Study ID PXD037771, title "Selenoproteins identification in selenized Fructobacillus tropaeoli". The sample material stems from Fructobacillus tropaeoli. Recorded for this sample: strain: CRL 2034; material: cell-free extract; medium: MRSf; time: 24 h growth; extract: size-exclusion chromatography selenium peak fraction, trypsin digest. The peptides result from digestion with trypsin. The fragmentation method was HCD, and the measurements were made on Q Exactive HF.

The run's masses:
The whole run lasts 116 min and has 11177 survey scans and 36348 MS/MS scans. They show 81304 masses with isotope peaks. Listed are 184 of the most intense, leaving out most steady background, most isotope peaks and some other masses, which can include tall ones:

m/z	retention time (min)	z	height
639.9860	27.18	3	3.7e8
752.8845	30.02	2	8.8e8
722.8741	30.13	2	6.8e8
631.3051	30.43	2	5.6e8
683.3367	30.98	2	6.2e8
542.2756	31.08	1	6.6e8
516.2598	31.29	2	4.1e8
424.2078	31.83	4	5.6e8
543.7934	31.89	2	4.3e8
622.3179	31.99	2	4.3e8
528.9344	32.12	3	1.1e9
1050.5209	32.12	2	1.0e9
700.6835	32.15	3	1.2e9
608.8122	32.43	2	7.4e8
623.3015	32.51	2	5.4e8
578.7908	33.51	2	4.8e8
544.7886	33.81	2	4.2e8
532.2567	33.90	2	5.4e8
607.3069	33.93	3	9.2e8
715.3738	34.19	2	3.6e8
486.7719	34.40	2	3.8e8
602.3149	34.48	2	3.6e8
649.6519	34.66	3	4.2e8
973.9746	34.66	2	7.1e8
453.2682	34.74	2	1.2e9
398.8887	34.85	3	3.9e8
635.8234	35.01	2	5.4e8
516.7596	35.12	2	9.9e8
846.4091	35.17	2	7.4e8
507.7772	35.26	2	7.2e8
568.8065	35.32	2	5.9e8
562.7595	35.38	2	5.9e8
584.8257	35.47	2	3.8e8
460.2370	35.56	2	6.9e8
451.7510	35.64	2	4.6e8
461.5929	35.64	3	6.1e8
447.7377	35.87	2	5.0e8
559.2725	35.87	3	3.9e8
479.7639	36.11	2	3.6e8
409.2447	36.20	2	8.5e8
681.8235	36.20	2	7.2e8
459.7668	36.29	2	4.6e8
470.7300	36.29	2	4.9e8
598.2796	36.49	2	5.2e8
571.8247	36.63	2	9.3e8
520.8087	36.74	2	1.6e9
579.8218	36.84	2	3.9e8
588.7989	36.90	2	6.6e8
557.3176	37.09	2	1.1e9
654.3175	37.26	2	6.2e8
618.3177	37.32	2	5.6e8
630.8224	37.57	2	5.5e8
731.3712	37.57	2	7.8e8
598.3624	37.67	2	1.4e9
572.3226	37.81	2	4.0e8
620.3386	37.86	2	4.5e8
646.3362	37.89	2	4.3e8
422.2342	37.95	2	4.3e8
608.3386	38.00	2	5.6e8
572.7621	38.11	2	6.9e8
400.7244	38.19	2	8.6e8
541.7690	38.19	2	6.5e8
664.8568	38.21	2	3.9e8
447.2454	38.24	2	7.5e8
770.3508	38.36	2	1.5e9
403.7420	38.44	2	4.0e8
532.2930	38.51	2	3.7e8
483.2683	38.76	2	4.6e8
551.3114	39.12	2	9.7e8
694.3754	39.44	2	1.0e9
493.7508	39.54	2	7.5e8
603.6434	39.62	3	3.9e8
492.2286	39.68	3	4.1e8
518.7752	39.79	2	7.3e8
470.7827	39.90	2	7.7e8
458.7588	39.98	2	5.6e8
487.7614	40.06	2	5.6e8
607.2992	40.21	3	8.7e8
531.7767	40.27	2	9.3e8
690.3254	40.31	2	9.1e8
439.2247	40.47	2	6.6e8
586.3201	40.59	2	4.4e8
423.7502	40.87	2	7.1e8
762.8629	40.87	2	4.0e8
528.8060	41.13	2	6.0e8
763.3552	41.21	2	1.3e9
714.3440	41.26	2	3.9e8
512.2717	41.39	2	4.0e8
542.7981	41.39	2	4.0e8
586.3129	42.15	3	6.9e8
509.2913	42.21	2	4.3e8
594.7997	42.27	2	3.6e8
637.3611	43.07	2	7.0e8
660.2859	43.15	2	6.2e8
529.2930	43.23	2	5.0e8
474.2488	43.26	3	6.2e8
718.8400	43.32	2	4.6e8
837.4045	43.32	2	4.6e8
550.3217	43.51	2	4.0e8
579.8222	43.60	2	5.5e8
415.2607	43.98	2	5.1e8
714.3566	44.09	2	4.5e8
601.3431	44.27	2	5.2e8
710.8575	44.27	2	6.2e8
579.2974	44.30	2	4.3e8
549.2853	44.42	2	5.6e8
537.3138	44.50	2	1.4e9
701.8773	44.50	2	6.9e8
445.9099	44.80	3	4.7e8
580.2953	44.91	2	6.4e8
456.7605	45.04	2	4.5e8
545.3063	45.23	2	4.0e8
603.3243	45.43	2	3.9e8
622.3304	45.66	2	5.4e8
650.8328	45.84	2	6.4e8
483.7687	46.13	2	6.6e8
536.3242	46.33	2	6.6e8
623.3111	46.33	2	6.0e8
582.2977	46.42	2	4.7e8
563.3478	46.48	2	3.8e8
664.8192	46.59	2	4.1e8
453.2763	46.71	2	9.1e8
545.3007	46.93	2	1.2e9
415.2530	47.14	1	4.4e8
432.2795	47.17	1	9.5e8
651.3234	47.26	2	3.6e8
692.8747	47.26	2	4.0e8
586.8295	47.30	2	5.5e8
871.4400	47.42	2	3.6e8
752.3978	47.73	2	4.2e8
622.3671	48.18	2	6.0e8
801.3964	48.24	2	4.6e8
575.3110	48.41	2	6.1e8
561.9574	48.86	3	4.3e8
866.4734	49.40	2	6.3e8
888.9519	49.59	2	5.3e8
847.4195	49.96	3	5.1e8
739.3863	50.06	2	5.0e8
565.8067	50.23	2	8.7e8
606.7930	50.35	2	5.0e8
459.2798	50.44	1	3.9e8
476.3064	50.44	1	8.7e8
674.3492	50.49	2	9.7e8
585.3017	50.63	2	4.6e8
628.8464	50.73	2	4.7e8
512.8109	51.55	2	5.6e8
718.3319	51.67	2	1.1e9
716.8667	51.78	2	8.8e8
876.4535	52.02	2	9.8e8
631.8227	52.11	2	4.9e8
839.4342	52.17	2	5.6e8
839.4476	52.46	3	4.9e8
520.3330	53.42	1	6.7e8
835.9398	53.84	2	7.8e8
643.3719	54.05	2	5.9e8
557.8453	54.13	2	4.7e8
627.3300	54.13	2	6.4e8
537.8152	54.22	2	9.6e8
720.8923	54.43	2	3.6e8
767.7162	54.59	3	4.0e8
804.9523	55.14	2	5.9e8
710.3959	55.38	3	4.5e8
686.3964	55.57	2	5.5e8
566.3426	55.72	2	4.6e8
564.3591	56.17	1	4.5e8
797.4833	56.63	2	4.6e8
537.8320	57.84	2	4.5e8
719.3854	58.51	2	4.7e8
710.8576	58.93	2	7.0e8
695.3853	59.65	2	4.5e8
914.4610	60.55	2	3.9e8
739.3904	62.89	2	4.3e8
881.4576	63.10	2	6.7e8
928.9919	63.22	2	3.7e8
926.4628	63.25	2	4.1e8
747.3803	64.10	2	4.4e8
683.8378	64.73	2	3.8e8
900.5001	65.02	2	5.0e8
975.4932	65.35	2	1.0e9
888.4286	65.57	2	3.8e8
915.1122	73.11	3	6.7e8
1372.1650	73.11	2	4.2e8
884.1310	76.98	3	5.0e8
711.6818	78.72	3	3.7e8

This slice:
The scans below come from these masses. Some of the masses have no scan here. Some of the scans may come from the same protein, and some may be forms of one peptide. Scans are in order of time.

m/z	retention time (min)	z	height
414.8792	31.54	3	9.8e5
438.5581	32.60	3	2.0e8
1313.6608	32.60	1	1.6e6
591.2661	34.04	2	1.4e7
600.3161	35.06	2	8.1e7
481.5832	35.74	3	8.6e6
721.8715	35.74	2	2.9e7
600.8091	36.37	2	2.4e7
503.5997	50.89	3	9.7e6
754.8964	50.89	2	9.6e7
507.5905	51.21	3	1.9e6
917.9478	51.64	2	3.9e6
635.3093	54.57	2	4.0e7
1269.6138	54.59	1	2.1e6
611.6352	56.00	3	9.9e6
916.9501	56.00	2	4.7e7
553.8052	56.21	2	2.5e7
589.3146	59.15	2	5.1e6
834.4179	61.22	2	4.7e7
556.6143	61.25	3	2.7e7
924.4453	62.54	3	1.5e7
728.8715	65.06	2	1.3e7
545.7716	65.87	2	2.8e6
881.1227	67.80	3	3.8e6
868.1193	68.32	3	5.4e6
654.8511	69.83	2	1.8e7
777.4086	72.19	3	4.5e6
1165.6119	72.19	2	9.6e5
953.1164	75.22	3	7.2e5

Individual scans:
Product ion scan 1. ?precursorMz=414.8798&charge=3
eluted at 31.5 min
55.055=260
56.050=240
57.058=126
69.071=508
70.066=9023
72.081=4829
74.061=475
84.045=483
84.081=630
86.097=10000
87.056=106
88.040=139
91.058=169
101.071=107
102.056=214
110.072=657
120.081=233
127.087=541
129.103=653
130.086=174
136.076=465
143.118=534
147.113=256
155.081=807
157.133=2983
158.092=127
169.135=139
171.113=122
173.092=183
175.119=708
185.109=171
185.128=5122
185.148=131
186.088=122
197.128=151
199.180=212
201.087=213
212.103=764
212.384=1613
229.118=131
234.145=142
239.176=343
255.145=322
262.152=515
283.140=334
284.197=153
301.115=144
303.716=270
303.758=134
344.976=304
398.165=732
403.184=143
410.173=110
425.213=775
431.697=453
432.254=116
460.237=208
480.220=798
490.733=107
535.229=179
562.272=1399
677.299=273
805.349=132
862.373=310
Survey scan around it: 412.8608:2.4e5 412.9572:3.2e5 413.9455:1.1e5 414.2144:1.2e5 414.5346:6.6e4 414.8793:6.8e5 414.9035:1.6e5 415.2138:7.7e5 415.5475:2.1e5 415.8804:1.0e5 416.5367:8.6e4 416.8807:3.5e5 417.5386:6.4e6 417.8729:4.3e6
Ions assigned:
ion	m/z
imm(P)	70.066
imm(V)	72.081
imm(L/I)	86.097
imm(D)	88.040
imm(H)	110.072
int PG-CO	127.087
imm(Y)	136.076
int AV-CO	143.118
int PG	155.081
a2+	157.133
y1-NH3+	158.092
int VP-CO	169.135
int AV	171.113
y1+	175.119
b2+	185.128
int GGA	186.088
int VP	197.128
int PGG	212.103
y2+	262.152
int PGGA	283.140
b3+	284.197
int GGAD	301.115
int PGGAD	398.165
y7++	403.184
y3+	425.213
y8++	431.697
y9++	480.220
int PGGADH	535.229
y4+	562.272
y5+	677.299
y7+	805.349
y8+	862.373
Assignment: IAVPGGADHYSR
Estimated probability: 99%
Other possibilities: n/a
Protein: Aspartate--tRNA(Asp/Asn) ligase (aspS, A0A3F3H097)

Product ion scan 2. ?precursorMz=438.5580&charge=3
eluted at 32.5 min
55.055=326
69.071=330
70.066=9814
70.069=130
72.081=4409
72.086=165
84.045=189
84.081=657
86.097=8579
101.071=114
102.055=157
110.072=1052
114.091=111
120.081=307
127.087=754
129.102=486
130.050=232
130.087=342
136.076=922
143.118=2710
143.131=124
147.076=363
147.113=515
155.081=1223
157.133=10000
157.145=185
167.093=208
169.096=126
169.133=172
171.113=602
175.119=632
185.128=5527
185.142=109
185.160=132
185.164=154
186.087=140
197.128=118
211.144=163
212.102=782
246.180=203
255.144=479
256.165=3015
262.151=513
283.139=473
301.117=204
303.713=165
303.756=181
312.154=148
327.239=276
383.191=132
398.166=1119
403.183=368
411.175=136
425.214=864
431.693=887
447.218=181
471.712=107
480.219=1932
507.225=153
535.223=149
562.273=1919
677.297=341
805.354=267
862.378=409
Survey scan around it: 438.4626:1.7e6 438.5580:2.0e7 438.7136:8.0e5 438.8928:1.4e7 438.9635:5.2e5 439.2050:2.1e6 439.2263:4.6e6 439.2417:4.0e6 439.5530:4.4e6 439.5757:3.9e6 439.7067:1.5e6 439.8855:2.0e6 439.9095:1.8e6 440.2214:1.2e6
Relative to scan 1, this peptide measures about 71.03 Da heavier. Shared peaks include scan 1's y3+, y4+, y5+, y7+, y7++, y8+, y8++ and y9++. Shifted by that mass: that scan's b2+ to 256.165 (b3+ here).
Ions assigned:
ion	m/z
imm(P)	70.066
imm(V)	72.081
imm(L/I)	86.097
imm(H)	110.072
int PG-CO	127.087
imm(Y)	136.076
int AV-CO	143.118
int PG	155.081
a2+	157.133
int VP-CO	169.133
int AV	171.113
y1+	175.119
b2+	185.128
int GGA	186.087
int VP	197.128
int PGG	212.102
b3+	256.165
y2+	262.151
int PGGA	283.139
int PGGAD	398.166
y7++	403.183
y3+	425.214
y8++	431.693
y9-NH3++	471.712
y9++	480.219
int PGGADH	535.223
y4+	562.273
y5+	677.297
y7+	805.354
y8+	862.378
Assignment: AIAVPGGADHYSR
Estimated probability: 99%
Other possibilities: n/a
Protein: Aspartate--tRNA(Asp/Asn) ligase (aspS, A0A3F3H097)

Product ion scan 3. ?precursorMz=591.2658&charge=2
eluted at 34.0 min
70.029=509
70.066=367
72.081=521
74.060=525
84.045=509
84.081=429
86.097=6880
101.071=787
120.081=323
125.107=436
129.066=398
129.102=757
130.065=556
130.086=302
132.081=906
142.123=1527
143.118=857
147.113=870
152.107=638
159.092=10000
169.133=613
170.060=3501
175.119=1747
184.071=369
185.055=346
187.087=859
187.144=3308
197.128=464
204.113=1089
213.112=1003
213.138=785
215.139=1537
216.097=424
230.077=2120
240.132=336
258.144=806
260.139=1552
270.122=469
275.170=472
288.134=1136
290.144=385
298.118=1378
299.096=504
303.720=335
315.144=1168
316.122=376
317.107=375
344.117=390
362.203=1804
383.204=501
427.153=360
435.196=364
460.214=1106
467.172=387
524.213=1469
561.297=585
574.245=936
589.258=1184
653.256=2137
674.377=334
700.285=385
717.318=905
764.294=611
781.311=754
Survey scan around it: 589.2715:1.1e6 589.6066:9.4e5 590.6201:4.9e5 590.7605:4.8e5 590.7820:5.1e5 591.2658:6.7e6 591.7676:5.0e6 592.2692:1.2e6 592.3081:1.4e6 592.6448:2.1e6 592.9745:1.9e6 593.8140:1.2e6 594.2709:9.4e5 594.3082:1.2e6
Ions assigned:
ion	m/z
imm(T)	74.060
imm(E-H2O)	84.045
imm(L/I)	86.097
imm(Q)	101.071
imm(W)	159.092
y1+	175.119
a2+	187.144
b2-H2O+	197.128
b2+	215.139
int TW-CO	260.139
int TW-H2O	270.122
int TW	288.134
y2+	290.144
int WQ	315.144
b3-H2O+	383.204
y4-CH4SO+	460.214
y4+	524.213
y5-CH4SO+	589.258
y5+	653.256
y6-CH4SO+	717.318
y6-NH3+	764.294
y6+	781.311
Assignment: LTWQESM(ox)DR
Estimated probability: 99%
Other possibilities: n/a
Protein: Aspartate--tRNA(Asp/Asn) ligase (aspS, A0A3F3H097)

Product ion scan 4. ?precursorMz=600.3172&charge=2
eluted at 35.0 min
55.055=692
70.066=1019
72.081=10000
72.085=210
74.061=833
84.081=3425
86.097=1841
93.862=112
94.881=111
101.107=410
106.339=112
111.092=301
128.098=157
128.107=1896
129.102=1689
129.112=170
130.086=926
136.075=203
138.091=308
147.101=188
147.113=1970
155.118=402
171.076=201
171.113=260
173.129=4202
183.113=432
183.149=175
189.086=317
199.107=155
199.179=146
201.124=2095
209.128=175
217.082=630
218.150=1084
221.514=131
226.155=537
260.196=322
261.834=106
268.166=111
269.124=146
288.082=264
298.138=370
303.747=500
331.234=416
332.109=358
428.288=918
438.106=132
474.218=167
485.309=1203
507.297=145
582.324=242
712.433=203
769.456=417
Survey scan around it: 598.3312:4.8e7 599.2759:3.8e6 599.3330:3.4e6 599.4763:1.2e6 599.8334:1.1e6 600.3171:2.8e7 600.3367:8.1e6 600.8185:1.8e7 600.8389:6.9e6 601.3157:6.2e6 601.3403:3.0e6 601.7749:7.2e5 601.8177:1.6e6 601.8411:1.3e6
Ions assigned:
ion	m/z
imm(P)	70.066
imm(V)	72.081
imm(T)	74.061
imm(K-NH3)	84.081
imm(L/I)	86.097
imm(K)	101.107
y1-H2O+	129.102
y1-NH3+	130.086
y1+	147.113
int GL	171.113
a2+	173.129
b2-H2O+	183.113
int TD-CO	189.086
b2+	201.124
int TD	217.082
y2+	218.150
int GPI	268.166
int NGP	269.124
int DDG	288.082
b3-H2O+	298.138
y3+	331.234
int TDD	332.109
y4+	428.288
y5+	485.309
y6-NH3+	582.324
y7+	712.433
y8+	769.456
Assignment: VTDDGLNGPIAK
Estimated probability: 99%
Other possibilities: n/a
Protein: Aspartate--tRNA(Asp/Asn) ligase (aspS, A0A3F3H097)

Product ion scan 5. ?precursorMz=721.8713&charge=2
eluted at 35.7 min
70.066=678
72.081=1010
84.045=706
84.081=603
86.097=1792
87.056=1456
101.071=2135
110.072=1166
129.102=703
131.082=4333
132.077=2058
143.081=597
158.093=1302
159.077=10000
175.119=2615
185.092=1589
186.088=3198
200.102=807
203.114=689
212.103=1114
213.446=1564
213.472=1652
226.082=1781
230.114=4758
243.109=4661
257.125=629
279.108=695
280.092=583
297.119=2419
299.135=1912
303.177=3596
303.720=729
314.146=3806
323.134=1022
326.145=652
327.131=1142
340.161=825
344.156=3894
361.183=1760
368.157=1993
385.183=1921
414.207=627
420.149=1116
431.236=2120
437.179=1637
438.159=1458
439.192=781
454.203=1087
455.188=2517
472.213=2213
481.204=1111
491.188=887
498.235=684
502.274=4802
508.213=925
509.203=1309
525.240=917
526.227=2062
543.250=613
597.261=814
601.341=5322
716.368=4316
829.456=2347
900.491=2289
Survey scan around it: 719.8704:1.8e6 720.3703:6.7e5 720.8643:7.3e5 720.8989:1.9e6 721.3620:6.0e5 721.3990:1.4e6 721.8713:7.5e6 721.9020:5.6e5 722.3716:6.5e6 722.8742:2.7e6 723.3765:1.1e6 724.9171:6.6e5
Ions assigned:
ion	m/z
imm(V)	72.081
imm(Q-NH3)	84.045
imm(L/I)	86.097
imm(N)	87.056
imm(Q)	101.071
a2+	131.082
int AA	143.081
y1-NH3+	158.093
b2+	159.077
y1+	175.119
int AN	186.088
int QA	200.102
b3-H2O+	212.103
b3+	230.114
int NQ	243.109
int AAN	257.125
y3+	303.177
int ANQ	314.146
b4-H2O+	326.145
b4-NH3+	327.131
b4+	344.156
int AANQ	385.183
y4-NH3+	414.207
y4+	431.236
b5-H2O+	454.203
b5-NH3+	455.188
b5+	472.213
y5+	502.274
b6-H2O+	525.240
b6-NH3+	526.227
b6+	543.250
b7-NH3+	597.261
y6+	601.341
y7+	716.368
y8+	829.456
y9+	900.491
Assignment: SAANQAALDVAQGAR
Estimated probability: 99%
Other possibilities: n/a
Protein: Aspartate--tRNA(Asp/Asn) ligase (aspS, A0A3F3H097)

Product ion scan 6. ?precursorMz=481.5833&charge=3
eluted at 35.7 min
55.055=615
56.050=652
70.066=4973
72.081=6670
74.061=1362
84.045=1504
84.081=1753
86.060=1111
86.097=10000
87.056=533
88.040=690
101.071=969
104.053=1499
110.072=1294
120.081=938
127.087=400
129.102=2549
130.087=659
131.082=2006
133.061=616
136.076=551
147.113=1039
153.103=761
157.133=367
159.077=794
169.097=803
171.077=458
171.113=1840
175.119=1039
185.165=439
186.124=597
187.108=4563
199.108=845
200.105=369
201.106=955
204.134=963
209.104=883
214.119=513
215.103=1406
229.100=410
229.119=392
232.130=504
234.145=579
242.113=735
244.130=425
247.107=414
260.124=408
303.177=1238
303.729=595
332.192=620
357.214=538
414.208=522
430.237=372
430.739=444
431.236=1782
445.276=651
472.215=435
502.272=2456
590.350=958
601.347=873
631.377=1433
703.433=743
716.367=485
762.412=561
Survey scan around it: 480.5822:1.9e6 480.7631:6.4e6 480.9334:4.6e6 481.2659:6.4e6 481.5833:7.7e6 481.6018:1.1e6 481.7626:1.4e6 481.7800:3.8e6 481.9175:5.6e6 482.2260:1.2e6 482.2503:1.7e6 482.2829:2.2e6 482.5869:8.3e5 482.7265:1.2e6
Same neutral mass as scan 5, in a different charge state and at about the same time. Recurring here: scan 5's b2+, b5+, y1+, y3+, y4+, y5+, y6+ and y7+.
Ions assigned:
ion	m/z
imm(V)	72.081
imm(Q-NH3)	84.045
imm(L/I)	86.097
imm(N)	87.056
imm(D)	88.040
imm(Q)	101.071
a2+	131.082
b2+	159.077
y1+	175.119
y3+	303.177
y4-NH3+	414.208
y4+	431.236
b5+	472.215
y5+	502.272
y6+	601.347
y7+	716.367
Assignment: SAANQAALDVAQGAR
Estimated probability: 99%
Other possibilities: n/a
Protein: Aspartate--tRNA(Asp/Asn) ligase (aspS, A0A3F3H097)

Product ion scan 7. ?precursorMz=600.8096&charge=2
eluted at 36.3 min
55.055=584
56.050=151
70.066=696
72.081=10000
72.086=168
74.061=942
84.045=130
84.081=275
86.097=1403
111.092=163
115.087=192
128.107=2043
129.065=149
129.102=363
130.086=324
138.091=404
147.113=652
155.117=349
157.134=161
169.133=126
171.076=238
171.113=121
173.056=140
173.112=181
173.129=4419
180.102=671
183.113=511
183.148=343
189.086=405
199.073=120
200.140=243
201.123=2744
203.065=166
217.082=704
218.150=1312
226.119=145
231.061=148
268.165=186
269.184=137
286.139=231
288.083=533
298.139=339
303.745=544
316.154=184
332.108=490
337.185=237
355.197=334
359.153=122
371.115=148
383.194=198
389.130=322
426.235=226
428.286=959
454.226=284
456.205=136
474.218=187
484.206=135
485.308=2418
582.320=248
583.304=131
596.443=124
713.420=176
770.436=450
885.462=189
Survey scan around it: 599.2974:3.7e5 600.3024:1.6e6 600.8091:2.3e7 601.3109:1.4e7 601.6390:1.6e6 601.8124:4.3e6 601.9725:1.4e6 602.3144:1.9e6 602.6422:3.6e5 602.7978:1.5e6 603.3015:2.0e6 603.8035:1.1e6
Relative to scan 4, the neutral mass is about 0.98 Da heavier. Shared peaks include that scan's b2+, y1+, y2+, y4+ and y5+. Shifted by that mass: that scan's y7+ to 713.420, y8+ to 770.436.
Ions assigned:
ion	m/z
imm(P)	70.066
imm(V)	72.081
imm(T)	74.061
imm(K-NH3)	84.081
imm(L/I)	86.097
y1-H2O+	129.102
y1-NH3+	130.086
y1+	147.113
int GL	171.113
int DG	173.056
a2+	173.129
b2-H2O+	183.113
int TD-CO	189.086
int TD-H2O	199.073
y2-H2O+	200.140
b2+	201.123
int DD-CO	203.065
int TD	217.082
y2+	218.150
int DD	231.061
int GPI	268.165
int DGL	286.139
int DDG	288.083
b3-H2O+	298.139
b3+	316.154
int TDD	332.108
int LN(deam)GP	383.194
int TDDG	389.130
y4+	428.286
y5+	485.308
y6-NH3+	583.304
y7+	713.420
y8+	770.436
y9+	885.462
Assignment: VTDDGLN(deam)GPIAK
Estimated probability: 98%
Other possibilities: n/a
Protein: Aspartate--tRNA(Asp/Asn) ligase (aspS, A0A3F3H097)

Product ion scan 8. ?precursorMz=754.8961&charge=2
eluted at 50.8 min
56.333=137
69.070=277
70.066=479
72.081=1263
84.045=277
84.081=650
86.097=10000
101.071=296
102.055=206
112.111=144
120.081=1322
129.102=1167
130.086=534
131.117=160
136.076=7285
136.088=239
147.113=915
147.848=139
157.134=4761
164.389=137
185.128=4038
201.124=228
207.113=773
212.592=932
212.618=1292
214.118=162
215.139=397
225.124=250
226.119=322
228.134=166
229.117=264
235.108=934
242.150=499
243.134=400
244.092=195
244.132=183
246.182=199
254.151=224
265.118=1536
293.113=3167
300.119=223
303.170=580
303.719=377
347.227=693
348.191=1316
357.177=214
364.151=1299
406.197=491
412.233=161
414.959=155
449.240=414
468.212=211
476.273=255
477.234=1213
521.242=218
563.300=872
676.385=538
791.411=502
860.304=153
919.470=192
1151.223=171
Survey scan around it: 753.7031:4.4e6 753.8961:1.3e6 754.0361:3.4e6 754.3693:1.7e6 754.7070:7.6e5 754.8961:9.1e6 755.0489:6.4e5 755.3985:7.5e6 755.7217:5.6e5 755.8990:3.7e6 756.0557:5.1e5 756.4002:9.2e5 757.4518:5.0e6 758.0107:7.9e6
Ions assigned:
ion	m/z
imm(V)	72.081
imm(E-H2O)	84.045
imm(K-NH3)	84.081
imm(L/I)	86.097
imm(Q)	101.071
imm(E)	102.055
y1-H2O+	129.102
y1-NH3+	130.086
imm(Y)	136.076
y1+	147.113
a2+	157.134
b2+	185.128
int LS	201.124
int AY-CO	207.113
int EI-CO	215.139
int EI-H2O	225.124
int DL	229.117
int AY	235.108
int IQ	242.150
int EI	243.134
int QD	244.092
y2+	246.182
int YE-CO	265.118
int YE	293.113
y3+	347.227
b3+	348.191
int IQD	357.177
int AYE	364.151
int YEI	406.197
a4+	449.240
y4+	476.273
b4+	477.234
y5+	563.300
y6+	676.385
y7+	791.411
y8+	919.470
Assignment: IAYEIQDLSETVK
Estimated probability: 99%
Other possibilities: n/a
Protein: Aspartate--tRNA(Asp/Asn) ligase (aspS, A0A3F3H097)

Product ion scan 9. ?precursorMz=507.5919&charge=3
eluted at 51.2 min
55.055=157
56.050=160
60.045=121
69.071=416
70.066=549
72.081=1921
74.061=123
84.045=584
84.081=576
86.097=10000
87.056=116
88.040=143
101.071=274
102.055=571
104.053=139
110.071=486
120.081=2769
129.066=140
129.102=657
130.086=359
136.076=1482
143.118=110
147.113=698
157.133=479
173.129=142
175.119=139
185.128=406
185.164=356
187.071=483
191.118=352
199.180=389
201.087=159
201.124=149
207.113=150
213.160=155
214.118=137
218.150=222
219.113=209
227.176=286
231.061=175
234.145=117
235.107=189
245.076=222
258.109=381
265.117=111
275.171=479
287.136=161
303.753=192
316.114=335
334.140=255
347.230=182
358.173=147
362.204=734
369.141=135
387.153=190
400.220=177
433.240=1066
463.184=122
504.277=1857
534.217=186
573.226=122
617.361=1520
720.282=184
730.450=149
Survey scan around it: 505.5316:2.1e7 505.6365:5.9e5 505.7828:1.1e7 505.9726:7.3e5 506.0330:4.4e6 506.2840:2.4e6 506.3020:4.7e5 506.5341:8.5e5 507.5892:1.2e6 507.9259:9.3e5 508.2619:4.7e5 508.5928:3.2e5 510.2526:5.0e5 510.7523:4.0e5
Ions assigned:
ion	m/z
imm(S)	60.045
y1++	74.061
imm(E-H2O)	84.045
imm(K-NH3)	84.081
imm(L/I)	86.097
imm(D)	88.040
int AG-CO	101.071
imm(E)	102.055
imm(F)	120.081
int AG	129.066
y1-H2O+	129.102
y1-NH3+	130.086
y1+	147.113
int AI-CO	157.133
int AI	185.128
int AD	187.071
a2+	191.118
int IL-CO	199.180
int EA	201.087
y2-NH3+	201.124
y2+	218.150
b2+	219.113
int IL	227.176
int DE	245.076
int EAG	258.109
y3+	275.171
int AASG	287.136
int ADE	316.114
b3+	334.140
y4+	362.204
int ADEA	387.153
y5+	433.240
b4+	463.184
y6+	504.277
b5+	534.217
b6-H2O+	573.226
y7+	617.361
b7+	720.282
y8+	730.450
Assignment: FADEAGEAILAASGAK
Estimated probability: 99%
Other possibilities: n/a
Protein: Aspartate--tRNA(Asp/Asn) ligase (aspS, A0A3F3H097)

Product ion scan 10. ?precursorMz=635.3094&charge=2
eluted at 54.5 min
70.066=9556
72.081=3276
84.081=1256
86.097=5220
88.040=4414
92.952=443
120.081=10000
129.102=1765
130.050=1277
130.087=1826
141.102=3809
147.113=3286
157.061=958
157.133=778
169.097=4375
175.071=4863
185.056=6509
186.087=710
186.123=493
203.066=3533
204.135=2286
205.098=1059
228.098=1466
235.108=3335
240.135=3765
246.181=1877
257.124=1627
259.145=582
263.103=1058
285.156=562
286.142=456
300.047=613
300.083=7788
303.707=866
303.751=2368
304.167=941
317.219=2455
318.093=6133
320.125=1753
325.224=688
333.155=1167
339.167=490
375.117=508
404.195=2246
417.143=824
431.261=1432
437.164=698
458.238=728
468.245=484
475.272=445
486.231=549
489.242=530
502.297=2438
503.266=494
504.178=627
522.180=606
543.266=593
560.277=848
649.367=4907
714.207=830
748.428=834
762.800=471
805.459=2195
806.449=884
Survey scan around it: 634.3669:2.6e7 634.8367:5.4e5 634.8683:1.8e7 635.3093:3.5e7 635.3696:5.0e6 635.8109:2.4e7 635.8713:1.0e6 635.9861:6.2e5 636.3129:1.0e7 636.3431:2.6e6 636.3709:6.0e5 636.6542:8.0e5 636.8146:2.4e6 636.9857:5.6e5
Ions assigned:
ion	m/z
imm(V)	72.081
imm(K-NH3)	84.081
a1+	88.040
imm(F)	120.081
y1-H2O+	129.102
y1-NH3+	130.087
y1+	147.113
a2+	175.071
b2-H2O+	185.056
int AN	186.087
b2+	203.066
int FG	205.098
int DF-CO	235.108
y2+	246.181
int ANA	257.124
int DF	263.103
int NAV	285.156
b3-H2O+	300.083
int FGV	304.167
y3+	317.219
b3+	318.093
int DFG	320.125
int FAN	333.155
int FANA	404.195
y4+	431.261
y5+	502.297
b5-H2O+	504.178
b5+	522.180
y6+	649.367
y7+	748.428
y8+	805.459
Assignment: DSDFGVFANAVK
Estimated probability: 99%
Other possibilities: n/a
Protein: Aspartate--tRNA(Asp/Asn) ligase (aspS, A0A3F3H097)

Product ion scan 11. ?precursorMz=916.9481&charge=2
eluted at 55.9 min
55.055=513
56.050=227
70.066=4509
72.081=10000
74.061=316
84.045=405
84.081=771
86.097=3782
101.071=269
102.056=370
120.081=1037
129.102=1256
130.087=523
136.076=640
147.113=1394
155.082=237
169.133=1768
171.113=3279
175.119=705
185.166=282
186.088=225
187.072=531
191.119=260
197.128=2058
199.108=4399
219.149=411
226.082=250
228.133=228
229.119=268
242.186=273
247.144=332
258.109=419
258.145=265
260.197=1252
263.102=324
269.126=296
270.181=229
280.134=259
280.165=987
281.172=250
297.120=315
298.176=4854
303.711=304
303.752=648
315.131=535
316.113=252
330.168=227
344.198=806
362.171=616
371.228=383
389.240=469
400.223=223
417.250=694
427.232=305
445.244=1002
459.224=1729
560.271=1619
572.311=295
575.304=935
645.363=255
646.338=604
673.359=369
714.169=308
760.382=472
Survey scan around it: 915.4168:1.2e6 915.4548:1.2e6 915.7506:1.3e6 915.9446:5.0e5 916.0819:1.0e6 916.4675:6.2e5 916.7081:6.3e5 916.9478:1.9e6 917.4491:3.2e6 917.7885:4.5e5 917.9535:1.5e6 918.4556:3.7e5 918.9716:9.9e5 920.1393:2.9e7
Ions assigned:
ion	m/z
imm(P)	70.066
imm(V)	72.081
a1+	74.061
imm(E-H2O)	84.045
imm(K-NH3)	84.081
imm(L/I)	86.097
imm(E)	102.056
imm(F)	120.081
y1-H2O+	129.102
y1-NH3+	130.087
y1+	147.113
int PV-CO	169.133
a2+	171.113
int NA	186.088
int GE	187.072
int PV	197.128
b2+	199.108
int VF-CO	219.149
int DI	229.119
y2-H2O+	242.186
int VF	247.144
int AGE	258.109
y2+	260.197
int FD	263.102
a3+	270.181
b3-H2O+	280.165
b3+	298.176
int GEE	316.113
int PVF	344.198
int VFD	362.171
y3-H2O+	371.228
y3+	389.240
a4+	417.250
b4-H2O+	427.232
b4+	445.244
int PVFD	459.224
b5+	560.271
int PVFDI	572.311
y5+	575.304
a6+	645.363
y6+	646.338
b6+	673.359
y7+	760.382
Assignment: TPVFDIEDGVNAGEELK
Estimated probability: 99%
Other possibilities: n/a
Protein: Aspartate--tRNA(Asp/Asn) ligase (aspS, A0A3F3H097)

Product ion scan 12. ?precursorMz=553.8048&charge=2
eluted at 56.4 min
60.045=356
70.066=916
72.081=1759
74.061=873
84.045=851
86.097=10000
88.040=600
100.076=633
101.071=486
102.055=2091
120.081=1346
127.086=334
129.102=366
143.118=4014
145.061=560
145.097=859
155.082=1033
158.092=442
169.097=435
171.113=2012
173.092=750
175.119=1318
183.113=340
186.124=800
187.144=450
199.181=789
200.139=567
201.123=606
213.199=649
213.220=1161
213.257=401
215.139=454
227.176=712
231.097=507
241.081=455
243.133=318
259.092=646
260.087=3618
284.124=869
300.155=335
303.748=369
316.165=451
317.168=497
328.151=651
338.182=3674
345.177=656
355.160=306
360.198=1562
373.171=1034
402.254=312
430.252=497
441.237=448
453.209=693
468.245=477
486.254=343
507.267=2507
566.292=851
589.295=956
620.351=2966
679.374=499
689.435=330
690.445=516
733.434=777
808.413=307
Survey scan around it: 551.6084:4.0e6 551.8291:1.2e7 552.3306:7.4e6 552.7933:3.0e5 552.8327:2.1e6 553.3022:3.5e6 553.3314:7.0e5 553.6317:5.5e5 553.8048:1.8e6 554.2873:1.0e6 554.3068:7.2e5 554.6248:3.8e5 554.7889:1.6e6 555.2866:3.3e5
Ions assigned:
ion	m/z
a1+	60.045
imm(L/I)	86.097
imm(D)	88.040
imm(F)	120.081
b2+	145.061
y1-NH3+	158.092
y1+	175.119
int LL-CO	199.181
int LL	227.176
b3+	260.087
a4+	345.177
b4-H2O+	355.160
y4+	360.198
b4+	373.171
b5-H2O+	468.245
b5+	486.254
y5+	507.267
y6+	620.351
y7+	733.434
Assignment: SGDLLLFGAGR with an M+1 precursor
Estimated probability: 99%
Other possibilities: n/a
Protein: Aspartate--tRNA(Asp/Asn) ligase (aspS, A0A3F3H097)

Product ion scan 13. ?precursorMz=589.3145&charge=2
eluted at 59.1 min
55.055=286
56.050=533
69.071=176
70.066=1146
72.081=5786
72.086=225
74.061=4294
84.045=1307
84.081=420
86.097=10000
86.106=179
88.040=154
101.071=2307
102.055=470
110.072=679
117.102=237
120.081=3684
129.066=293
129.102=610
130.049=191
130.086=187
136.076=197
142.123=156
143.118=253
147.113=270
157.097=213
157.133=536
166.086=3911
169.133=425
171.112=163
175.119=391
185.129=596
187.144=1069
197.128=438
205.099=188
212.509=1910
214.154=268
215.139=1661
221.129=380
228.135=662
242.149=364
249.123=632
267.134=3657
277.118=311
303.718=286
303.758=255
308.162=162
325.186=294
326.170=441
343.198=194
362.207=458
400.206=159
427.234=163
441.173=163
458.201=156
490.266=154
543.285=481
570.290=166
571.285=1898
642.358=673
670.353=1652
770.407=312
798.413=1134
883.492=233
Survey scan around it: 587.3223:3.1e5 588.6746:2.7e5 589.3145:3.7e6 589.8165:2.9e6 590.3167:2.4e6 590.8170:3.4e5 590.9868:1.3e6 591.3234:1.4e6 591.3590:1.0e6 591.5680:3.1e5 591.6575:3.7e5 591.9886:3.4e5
Ions assigned:
ion	m/z
imm(V)	72.081
imm(T)	74.061
imm(E-H2O)	84.045
imm(L/I)	86.097
a1+	88.040
imm(Q)	101.071
imm(E)	102.055
imm(F)	120.081
int GI-CO	143.118
y1+	166.086
int GI	171.112
int LT-CO	187.144
int LT-H2O	197.128
int QL-CO	214.154
int LT	215.139
int VQ	228.135
int QL	242.149
y2-H2O+	249.123
y2+	267.134
int QLT-H2O	325.186
int QLT	343.198
y3-H2O+	362.207
b4-NH3+	441.173
b4+	458.201
y4-H2O+	490.266
b5+	571.285
a6+	642.358
b6+	670.353
b7+	798.413
Assignment: DREGIVQLTF
Estimated probability: 99%
Other possibilities: n/a
Protein: Aspartate--tRNA(Asp/Asn) ligase (aspS, A0A3F3H097)

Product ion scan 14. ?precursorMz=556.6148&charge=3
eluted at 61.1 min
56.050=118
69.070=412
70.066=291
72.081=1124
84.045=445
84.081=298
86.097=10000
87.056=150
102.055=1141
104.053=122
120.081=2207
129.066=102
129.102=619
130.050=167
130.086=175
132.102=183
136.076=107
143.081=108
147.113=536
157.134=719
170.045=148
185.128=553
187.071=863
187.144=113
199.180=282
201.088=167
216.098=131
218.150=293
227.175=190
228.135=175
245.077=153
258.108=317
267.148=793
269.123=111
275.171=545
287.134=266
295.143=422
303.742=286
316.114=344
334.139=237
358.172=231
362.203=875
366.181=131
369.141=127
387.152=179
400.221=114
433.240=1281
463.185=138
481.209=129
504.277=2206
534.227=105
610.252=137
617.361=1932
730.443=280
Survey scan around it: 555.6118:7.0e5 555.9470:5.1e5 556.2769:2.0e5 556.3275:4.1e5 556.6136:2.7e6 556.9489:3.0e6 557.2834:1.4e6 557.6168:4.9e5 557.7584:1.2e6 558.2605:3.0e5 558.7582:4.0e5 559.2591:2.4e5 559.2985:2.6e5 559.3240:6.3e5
Against scan 9, the neutral mass is about 147.07 Da heavier. The peaks in common include that scan's y1+, y2+, y3+, y4+, y5+, y6+, y7+ and y8+. Moved by the same mass: that scan's b2+ to 366.181 (b3+ here), b3+ to 481.209 (b4+ here), b4+ to 610.252 (b5+ here).
Ions assigned:
ion	m/z
imm(E-H2O)	84.045
imm(K-NH3)	84.081
imm(L/I)	86.097
imm(E)	102.055
imm(F)	120.081
int AG	129.066
y1-H2O+	129.102
y1-NH3+	130.086
int AA	143.081
y1+	147.113
int AI-CO	157.134
int AI	185.128
int AD	187.071
int IL-CO	199.180
int EA	201.088
int ASG	216.098
y2+	218.150
int IL	227.175
int DE	245.077
int EAG	258.108
a2+	267.148
y3+	275.171
int AASG	287.134
b2+	295.143
int ADE	316.114
int FAD	334.139
y4+	362.203
b3+	366.181
int ADEA	387.152
y5+	433.240
int FADE	463.185
b4+	481.209
y6+	504.277
b5+	610.252
y7+	617.361
y8+	730.443
Assignment: FFADEAGEAILAASGAK
Estimated probability: 99%
Other possibilities: n/a
Protein: Aspartate--tRNA(Asp/Asn) ligase (aspS, A0A3F3H097)

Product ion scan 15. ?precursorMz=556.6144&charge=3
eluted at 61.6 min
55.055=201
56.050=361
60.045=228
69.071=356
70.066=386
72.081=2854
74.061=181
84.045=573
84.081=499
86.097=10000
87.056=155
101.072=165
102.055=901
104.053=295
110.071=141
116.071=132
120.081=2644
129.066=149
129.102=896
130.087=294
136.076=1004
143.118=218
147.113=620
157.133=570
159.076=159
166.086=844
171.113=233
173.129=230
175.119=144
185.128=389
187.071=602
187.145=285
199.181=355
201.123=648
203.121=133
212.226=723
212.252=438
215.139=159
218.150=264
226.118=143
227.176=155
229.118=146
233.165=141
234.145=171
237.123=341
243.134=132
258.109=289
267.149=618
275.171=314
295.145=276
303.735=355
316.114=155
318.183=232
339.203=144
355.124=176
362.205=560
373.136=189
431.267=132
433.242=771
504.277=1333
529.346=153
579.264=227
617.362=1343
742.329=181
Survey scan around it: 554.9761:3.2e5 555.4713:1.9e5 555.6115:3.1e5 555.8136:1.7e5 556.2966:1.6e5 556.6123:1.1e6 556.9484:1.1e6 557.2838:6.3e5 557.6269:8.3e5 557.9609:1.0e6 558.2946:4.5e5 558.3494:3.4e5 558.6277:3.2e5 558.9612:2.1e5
The same precursor as scan 14 and at about the same time. Shared peaks include scan 14's b2+, y1+, y2+, y3+, y4+, y5+, y6+ and y7+.
Ions assigned:
ion	m/z
imm(S)	60.045
y1++	74.061
imm(E-H2O)	84.045
imm(K-NH3)	84.081
imm(L/I)	86.097
int AG-CO	101.072
imm(E)	102.055
imm(F)	120.081
int AG	129.066
y1-H2O+	129.102
y1-NH3+	130.087
y1+	147.113
int AI-CO	157.133
int AS	159.076
int AI	185.128
int AD	187.071
int IL-CO	199.181
y2-NH3+	201.123
y2+	218.150
int IL	227.176
int EAG	258.109
a2+	267.149
y3+	275.171
b2+	295.145
int ADE	316.114
y4+	362.205
int DEAG	373.136
y5+	433.242
y6+	504.277
y7+	617.362
Assignment: FFADEAGEAILAASGAK
Estimated probability: 99%
Other possibilities: n/a
Protein: Aspartate--tRNA(Asp/Asn) ligase (aspS, A0A3F3H097)

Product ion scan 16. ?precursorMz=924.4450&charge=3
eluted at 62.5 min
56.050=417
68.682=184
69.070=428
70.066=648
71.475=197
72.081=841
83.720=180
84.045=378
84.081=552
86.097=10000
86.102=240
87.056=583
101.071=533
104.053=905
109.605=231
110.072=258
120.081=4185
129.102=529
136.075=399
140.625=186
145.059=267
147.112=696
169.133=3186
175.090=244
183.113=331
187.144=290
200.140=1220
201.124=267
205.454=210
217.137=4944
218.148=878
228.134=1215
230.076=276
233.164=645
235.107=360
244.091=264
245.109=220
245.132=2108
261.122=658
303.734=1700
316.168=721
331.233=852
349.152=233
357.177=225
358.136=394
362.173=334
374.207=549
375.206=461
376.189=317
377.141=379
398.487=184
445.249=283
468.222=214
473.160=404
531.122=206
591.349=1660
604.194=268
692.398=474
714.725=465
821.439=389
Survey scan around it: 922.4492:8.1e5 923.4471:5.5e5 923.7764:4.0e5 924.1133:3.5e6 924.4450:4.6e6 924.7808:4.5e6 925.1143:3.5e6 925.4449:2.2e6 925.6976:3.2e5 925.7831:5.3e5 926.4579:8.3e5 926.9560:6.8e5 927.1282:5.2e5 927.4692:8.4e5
Ions assigned:
ion	m/z
imm(P)	70.066
imm(E-H2O)	84.045
imm(K-NH3)	84.081
imm(L/I)	86.097
imm(N)	87.056
imm(Q)	101.071
imm(M)	104.053
imm(H)	110.072
imm(F)	120.081
y1-H2O+	129.102
imm(Y)	136.075
y1+	147.112
y2-H2O+	200.140
y2-NH3+	201.124
a2+	217.137
y2+	218.148
int IN	228.134
int ND	230.076
int DQ	244.091
b2+	245.132
int PY	261.122
b3+	316.168
y3+	331.233
int NIE	357.177
int DQN	358.136
int TPY	362.173
int PYL	374.207
int DFI	376.189
int DQND	473.160
y5+	591.349
y6+	692.398
y7+	821.439
Assignment: IMASATHFMDQNDFINIETPYLAK with an M+1 precursor
Estimated probability: 80%
Other possibilities: n/a
Protein: Aspartate--tRNA(Asp/Asn) ligase (aspS, A0A3F3H097), if the peptide is right

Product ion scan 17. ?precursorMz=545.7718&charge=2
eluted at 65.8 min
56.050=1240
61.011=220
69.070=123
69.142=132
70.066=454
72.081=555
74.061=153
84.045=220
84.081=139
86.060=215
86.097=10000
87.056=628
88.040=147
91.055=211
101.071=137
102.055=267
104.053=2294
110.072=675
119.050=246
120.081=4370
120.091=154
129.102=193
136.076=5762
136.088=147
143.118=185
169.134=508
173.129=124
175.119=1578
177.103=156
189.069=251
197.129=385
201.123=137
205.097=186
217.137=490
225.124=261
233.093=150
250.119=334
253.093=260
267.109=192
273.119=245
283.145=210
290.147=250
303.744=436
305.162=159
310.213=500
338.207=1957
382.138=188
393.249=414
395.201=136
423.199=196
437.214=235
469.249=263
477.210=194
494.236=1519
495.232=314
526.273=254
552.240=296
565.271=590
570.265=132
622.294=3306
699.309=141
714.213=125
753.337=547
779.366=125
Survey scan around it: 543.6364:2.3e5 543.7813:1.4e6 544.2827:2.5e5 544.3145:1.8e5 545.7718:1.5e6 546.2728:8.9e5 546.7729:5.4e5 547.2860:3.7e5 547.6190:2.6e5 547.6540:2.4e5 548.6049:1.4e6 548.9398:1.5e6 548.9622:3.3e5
Ions assigned:
ion	m/z
a1+	84.045
imm(L/I)	86.097
imm(D)	88.040
imm(Q)	101.071
imm(M)	104.053
imm(F)	120.081
y1+	175.119
int GF-CO	177.103
int MG	189.069
a2+	197.129
int GF	205.097
b2+	225.124
y2-NH3+	273.119
y5++	283.145
y2+	290.147
a3+	310.213
b3+	338.207
y3+	437.214
b4+	469.249
y4-NH3+	477.210
y4+	494.236
b5+	526.273
y5+	565.271
y6+	622.294
y7+	753.337
Assignment: (pyro)-QLLMGAGFDR
Estimated probability: 99%
Other possibilities: n/a
Protein: Aspartate--tRNA(Asp/Asn) ligase (aspS, A0A3F3H097)

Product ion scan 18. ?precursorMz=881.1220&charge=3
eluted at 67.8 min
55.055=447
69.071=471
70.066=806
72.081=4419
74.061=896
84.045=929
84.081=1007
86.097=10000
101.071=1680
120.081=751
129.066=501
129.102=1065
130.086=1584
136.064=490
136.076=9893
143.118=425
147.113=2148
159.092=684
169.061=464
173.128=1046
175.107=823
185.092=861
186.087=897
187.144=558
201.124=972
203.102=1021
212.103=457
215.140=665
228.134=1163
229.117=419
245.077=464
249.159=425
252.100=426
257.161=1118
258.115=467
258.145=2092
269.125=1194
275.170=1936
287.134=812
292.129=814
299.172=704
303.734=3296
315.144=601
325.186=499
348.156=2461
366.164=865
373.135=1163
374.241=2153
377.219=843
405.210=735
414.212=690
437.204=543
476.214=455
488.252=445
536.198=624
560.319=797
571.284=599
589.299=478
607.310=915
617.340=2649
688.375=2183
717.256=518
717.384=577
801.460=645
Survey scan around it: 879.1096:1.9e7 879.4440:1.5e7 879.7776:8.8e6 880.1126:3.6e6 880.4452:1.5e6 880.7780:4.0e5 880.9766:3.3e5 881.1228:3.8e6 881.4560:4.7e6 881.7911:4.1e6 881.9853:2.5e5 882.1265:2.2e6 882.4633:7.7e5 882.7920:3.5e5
Ions assigned:
ion	m/z
imm(V)	72.081
y1++	74.061
imm(E-H2O)	84.045
imm(K-NH3)	84.081
imm(L/I)	86.097
imm(Q)	101.071
int AG	129.066
y1-H2O+	129.102
y1-NH3+	130.086
imm(Y)	136.076
y1+	147.113
imm(W)	159.092
int TV-CO	173.128
a2+	175.107
b2-H2O+	185.092
int GQ	186.087
int TL-CO	187.144
int TV	201.124
b2+	203.102
int TL	215.140
int VQ	228.134
int DE	245.077
y2-H2O+	257.161
y2-NH3+	258.145
int GQT-H2O	269.125
y2+	275.170
int GQT	287.134
int QY	292.129
int IGQ	299.172
int AGW	315.144
b3-H2O+	348.156
b3+	366.164
int DEQ	373.135
y3+	374.241
int QYI	405.210
int WVQ	414.212
b4+	437.204
b5-H2O+	476.214
int DEQY	536.198
y4+	560.319
b6-H2O+	589.299
b6+	607.310
y5+	617.340
y6+	688.375
y7+	801.460
Assignment: TTYAGLVDEQYIGQTVTLAGWVQK
Estimated probability: 90%
Other possibilities: n/a
Protein: Aspartate--tRNA(Asp/Asn) ligase (aspS, A0A3F3H097)

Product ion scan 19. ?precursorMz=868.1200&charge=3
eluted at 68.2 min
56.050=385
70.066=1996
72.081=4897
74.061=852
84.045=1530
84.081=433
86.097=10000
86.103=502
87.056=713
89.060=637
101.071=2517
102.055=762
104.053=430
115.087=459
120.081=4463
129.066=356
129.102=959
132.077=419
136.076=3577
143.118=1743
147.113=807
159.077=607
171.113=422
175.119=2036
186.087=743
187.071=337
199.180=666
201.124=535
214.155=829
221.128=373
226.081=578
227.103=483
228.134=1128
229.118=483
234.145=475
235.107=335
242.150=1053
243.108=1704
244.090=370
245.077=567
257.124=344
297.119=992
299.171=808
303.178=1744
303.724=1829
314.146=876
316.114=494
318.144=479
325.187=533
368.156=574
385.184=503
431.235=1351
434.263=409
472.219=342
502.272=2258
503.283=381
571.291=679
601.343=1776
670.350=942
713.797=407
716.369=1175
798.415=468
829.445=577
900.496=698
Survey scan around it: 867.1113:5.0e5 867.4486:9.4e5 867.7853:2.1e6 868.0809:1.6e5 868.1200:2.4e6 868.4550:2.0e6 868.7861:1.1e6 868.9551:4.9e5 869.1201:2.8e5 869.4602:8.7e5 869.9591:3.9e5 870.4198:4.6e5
Ions assigned:
ion	m/z
imm(V)	72.081
imm(T)	74.061
imm(E-H2O)	84.045
imm(L/I)	86.097
imm(N)	87.056
imm(Q)	101.071
imm(E)	102.055
imm(F)	120.081
int GA	129.066
int GI-CO	143.118
int SA	159.077
int GI	171.113
y1+	175.119
int AN	186.087
int EG	187.071
int LD-CO	201.124
int QL-CO	214.155
int VQ	228.134
int LD	229.118
int FS	235.107
int QL	242.150
int NQ	243.108
int AAN	257.124
int VAQ	299.171
y3+	303.178
int ANQ	314.146
int AANQ	385.184
y4+	431.235
y5+	502.272
b5+	571.291
y6+	601.343
b6+	670.350
y7+	716.369
b7+	798.415
y8+	829.445
y9+	900.496
Assignment: DREGIVQLTFSAANQAALDVAQGAR with an M+1 precursor
Estimated probability: 90%
Other possibilities: n/a
Protein: Aspartate--tRNA(Asp/Asn) ligase (aspS, A0A3F3H097)

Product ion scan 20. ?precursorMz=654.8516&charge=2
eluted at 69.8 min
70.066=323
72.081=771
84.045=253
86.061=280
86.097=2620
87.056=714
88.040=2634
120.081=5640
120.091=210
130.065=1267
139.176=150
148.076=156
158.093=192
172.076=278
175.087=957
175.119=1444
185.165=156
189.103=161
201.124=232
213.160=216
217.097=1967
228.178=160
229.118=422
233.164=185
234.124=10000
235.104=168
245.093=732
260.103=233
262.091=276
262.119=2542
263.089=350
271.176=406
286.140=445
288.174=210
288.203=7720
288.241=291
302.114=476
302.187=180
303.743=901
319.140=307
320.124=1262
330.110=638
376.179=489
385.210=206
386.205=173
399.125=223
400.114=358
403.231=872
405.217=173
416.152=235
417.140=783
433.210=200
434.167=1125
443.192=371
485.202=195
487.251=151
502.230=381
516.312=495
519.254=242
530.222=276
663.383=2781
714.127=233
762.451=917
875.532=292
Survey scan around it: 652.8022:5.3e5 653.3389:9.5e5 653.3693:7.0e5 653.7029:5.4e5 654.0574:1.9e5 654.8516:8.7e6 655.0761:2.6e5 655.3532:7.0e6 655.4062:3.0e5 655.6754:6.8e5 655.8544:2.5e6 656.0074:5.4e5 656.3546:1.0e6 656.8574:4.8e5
Ions assigned:
ion	m/z
imm(V)	72.081
imm(L/I)	86.097
a1+	87.056
imm(D)	88.040
imm(F)	120.081
y1-NH3+	158.093
y1+	175.119
int LV-CO	185.165
int DL-CO	201.124
int LV	213.160
int DL	229.118
a2+	234.124
b2-NH3+	245.093
b2+	262.119
y2-NH3+	271.176
int GDL	286.140
y2+	288.203
b3-NH3+	302.114
b3+	319.140
int FGD	320.124
int GDLV	385.210
y3-NH3+	386.205
y3+	403.231
b4-H2O+	416.152
b4-NH3+	417.140
int FGDL	433.210
b4+	434.167
y4+	516.312
b5-NH3+	530.222
y5+	663.383
y6+	762.451
y7+	875.532
Assignment: NFGDLVFIDLR
Estimated probability: 99%
Other possibilities: n/a
Protein: Aspartate--tRNA(Asp/Asn) ligase (aspS, A0A3F3H097)

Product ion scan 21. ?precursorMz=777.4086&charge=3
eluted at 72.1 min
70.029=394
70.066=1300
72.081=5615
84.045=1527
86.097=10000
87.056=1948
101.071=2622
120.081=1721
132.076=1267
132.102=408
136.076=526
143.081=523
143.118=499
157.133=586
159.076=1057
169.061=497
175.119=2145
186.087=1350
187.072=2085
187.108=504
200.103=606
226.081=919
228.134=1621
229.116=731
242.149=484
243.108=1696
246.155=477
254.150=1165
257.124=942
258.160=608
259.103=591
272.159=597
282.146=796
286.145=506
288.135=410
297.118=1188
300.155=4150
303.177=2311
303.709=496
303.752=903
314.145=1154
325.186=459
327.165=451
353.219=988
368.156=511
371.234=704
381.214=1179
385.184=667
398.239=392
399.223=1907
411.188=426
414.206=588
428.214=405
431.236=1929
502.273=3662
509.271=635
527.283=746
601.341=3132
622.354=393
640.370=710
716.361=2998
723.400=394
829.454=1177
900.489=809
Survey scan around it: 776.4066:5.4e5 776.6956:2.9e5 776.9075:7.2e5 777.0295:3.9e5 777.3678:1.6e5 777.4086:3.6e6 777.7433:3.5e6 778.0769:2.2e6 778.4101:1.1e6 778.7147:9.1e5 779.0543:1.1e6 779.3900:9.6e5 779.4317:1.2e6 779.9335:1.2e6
Against scan 6, the neutral mass is about 887.48 Da heavier. Recurring here: scan 6's y1+, y3+, y4+, y5+, y6+ and y7+.
Ions assigned:
ion	m/z
imm(V)	72.081
imm(E-H2O)	84.045
imm(L/I)	86.097
imm(N)	87.056
imm(Q)	101.071
imm(F)	120.081
int AA	143.081
a2+	159.076
b2-H2O+	169.061
y1+	175.119
int AN	186.087
b2+	187.072
int QA	200.103
int VQ	228.134
int LD	229.116
int QL	242.149
int NQ	243.108
y2+	246.155
int AAN	257.124
a3+	272.159
b3-H2O+	282.146
b3+	300.155
y3+	303.177
int ANQ	314.145
b4-H2O+	381.214
int AANQ	385.184
int GIVQ	398.239
b4+	399.223
y4-NH3+	414.206
y4+	431.236
y5+	502.273
b5-H2O+	509.271
b5+	527.283
y6+	601.341
b6-H2O+	622.354
b6+	640.370
y7+	716.361
b7-H2O+	723.400
y8+	829.454
y9+	900.489
Assignment: EGIVQLTFSAANQAALDVAQGAR
Estimated probability: 99%
Other possibilities: n/a
Protein: Aspartate--tRNA(Asp/Asn) ligase (aspS, A0A3F3H097)

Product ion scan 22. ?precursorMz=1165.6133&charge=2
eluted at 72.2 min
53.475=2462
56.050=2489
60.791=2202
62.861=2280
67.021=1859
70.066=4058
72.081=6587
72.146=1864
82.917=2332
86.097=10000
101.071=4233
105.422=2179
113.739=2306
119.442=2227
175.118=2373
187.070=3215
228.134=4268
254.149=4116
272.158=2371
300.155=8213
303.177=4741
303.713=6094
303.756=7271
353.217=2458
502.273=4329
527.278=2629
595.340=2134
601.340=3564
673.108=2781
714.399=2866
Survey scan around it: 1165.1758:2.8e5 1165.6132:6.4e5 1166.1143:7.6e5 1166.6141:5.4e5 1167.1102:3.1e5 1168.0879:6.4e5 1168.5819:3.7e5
The same neutral mass as scan 21, at another charge and at about the same time. Recurring here: that scan's b2+, b3+, b5+, y1+, y3+, y5+ and y6+.
Ions assigned:
ion	m/z
imm(V)	72.081
imm(L/I)	86.097
imm(Q)	101.071
y1+	175.118
b2+	187.070
int VQ	228.134
a3+	272.158
b3+	300.155
y3+	303.177
y5+	502.273
b5+	527.278
y6+	601.340
Assignment: EGIVQLTFSAANQAALDVAQGAR
Estimated probability: 90%
Other possibilities: n/a
Protein: Aspartate--tRNA(Asp/Asn) ligase (aspS, A0A3F3H097)

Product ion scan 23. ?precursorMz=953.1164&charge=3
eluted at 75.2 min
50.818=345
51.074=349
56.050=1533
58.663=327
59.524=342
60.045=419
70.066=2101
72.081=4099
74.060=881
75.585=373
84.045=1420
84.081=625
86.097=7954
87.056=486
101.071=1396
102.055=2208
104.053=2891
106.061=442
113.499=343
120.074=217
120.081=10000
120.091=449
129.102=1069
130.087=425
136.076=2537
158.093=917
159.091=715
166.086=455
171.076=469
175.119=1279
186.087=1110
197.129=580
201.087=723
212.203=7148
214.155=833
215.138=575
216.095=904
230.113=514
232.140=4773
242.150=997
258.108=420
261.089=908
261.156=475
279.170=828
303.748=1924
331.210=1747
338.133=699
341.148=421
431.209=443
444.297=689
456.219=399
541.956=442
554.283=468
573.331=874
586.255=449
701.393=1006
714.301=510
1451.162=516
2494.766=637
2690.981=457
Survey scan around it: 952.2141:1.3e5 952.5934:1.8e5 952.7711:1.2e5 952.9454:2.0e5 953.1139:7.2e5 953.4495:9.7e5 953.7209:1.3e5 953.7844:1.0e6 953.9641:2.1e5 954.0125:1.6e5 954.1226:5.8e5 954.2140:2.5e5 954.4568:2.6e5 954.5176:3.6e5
Ions assigned:
ion	m/z
imm(S)	60.045
imm(P)	70.066
imm(V)	72.081
imm(T)	74.060
imm(E-H2O)	84.045
imm(L/I)	86.097
a1+	101.071
imm(E)	102.055
imm(M)	104.053
imm(F)	120.081
y1-NH3+	158.093
y1+	175.119
int AE	201.087
int QL-CO	214.155
int TQ	230.113
y2+	232.140
int QL	242.150
int QE	258.108
int ME	261.089
y3+	331.210
b3-NH3+	338.133
y4+	444.297
y5+	573.331
b5-NH3+	586.255
y6+	701.393
b6-NH3+	714.301
Assignment: QPEFTQLDMETSFMSAAEIQELVGR
Estimated probability: 90%
Other possibilities: n/a
Protein: Aspartate--tRNA(Asp/Asn) ligase (aspS, A0A3F3H097)

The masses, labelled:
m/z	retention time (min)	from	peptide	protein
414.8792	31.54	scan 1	IAVPGGADHYSR	aspS
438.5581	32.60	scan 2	AIAVPGGADHYSR	aspS
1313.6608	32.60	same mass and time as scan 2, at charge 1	AIAVPGGADHYSR	aspS
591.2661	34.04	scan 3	LTWQESM(ox)DR	aspS
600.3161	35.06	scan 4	VTDDGLNGPIAK	aspS
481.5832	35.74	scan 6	SAANQAALDVAQGAR	aspS
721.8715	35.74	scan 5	SAANQAALDVAQGAR	aspS
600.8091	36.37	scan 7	VTDDGLN(deam)GPIAK	aspS
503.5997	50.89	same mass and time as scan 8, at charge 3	IAYEIQDLSETVK	aspS
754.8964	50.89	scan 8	IAYEIQDLSETVK	aspS
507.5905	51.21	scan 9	FADEAGEAILAASGAK	aspS
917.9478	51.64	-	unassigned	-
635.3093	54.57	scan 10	DSDFGVFANAVK	aspS
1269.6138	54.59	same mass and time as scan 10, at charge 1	DSDFGVFANAVK	aspS
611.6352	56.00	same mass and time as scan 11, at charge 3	TPVFDIEDGVNAGEELK	aspS
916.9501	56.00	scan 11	TPVFDIEDGVNAGEELK	aspS
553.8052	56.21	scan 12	SGDLLLFGAGR with an M+1 precursor	aspS
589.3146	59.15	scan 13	DREGIVQLTF	aspS
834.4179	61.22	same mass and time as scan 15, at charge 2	FFADEAGEAILAASGAK	aspS
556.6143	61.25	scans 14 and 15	FFADEAGEAILAASGAK	aspS
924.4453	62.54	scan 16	IMASATHFMDQNDFINIETPYLAK with an M+1 precursor (uncertain)	aspS, if the peptide is right
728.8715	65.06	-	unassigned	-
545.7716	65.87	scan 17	(pyro)-QLLMGAGFDR	aspS
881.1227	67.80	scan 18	TTYAGLVDEQYIGQTVTLAGWVQK	aspS
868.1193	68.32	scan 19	DREGIVQLTFSAANQAALDVAQGAR with an M+1 precursor	aspS
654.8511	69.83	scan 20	NFGDLVFIDLR	aspS
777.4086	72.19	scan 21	EGIVQLTFSAANQAALDVAQGAR	aspS
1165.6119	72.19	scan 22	EGIVQLTFSAANQAALDVAQGAR	aspS
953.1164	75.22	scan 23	QPEFTQLDMETSFMSAAEIQELVGR	aspS

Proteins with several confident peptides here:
- Scans 1, 2, 3, 4, 5, 6, 7, 8, 9, 10, 11, 12, 13, 14, 15, 17, 18, 19, 20, 21, 22 and 23: 18 peptides of Aspartate--tRNA(Asp/Asn) ligase (aspS, A0A3F3H097). These scans cover residues 4-27, 30-65, 108-124, 202-211, 229-253, 275-283, 293-317, 324-336 and 359-398 of its 594 residues. Scan 16 may belong here too.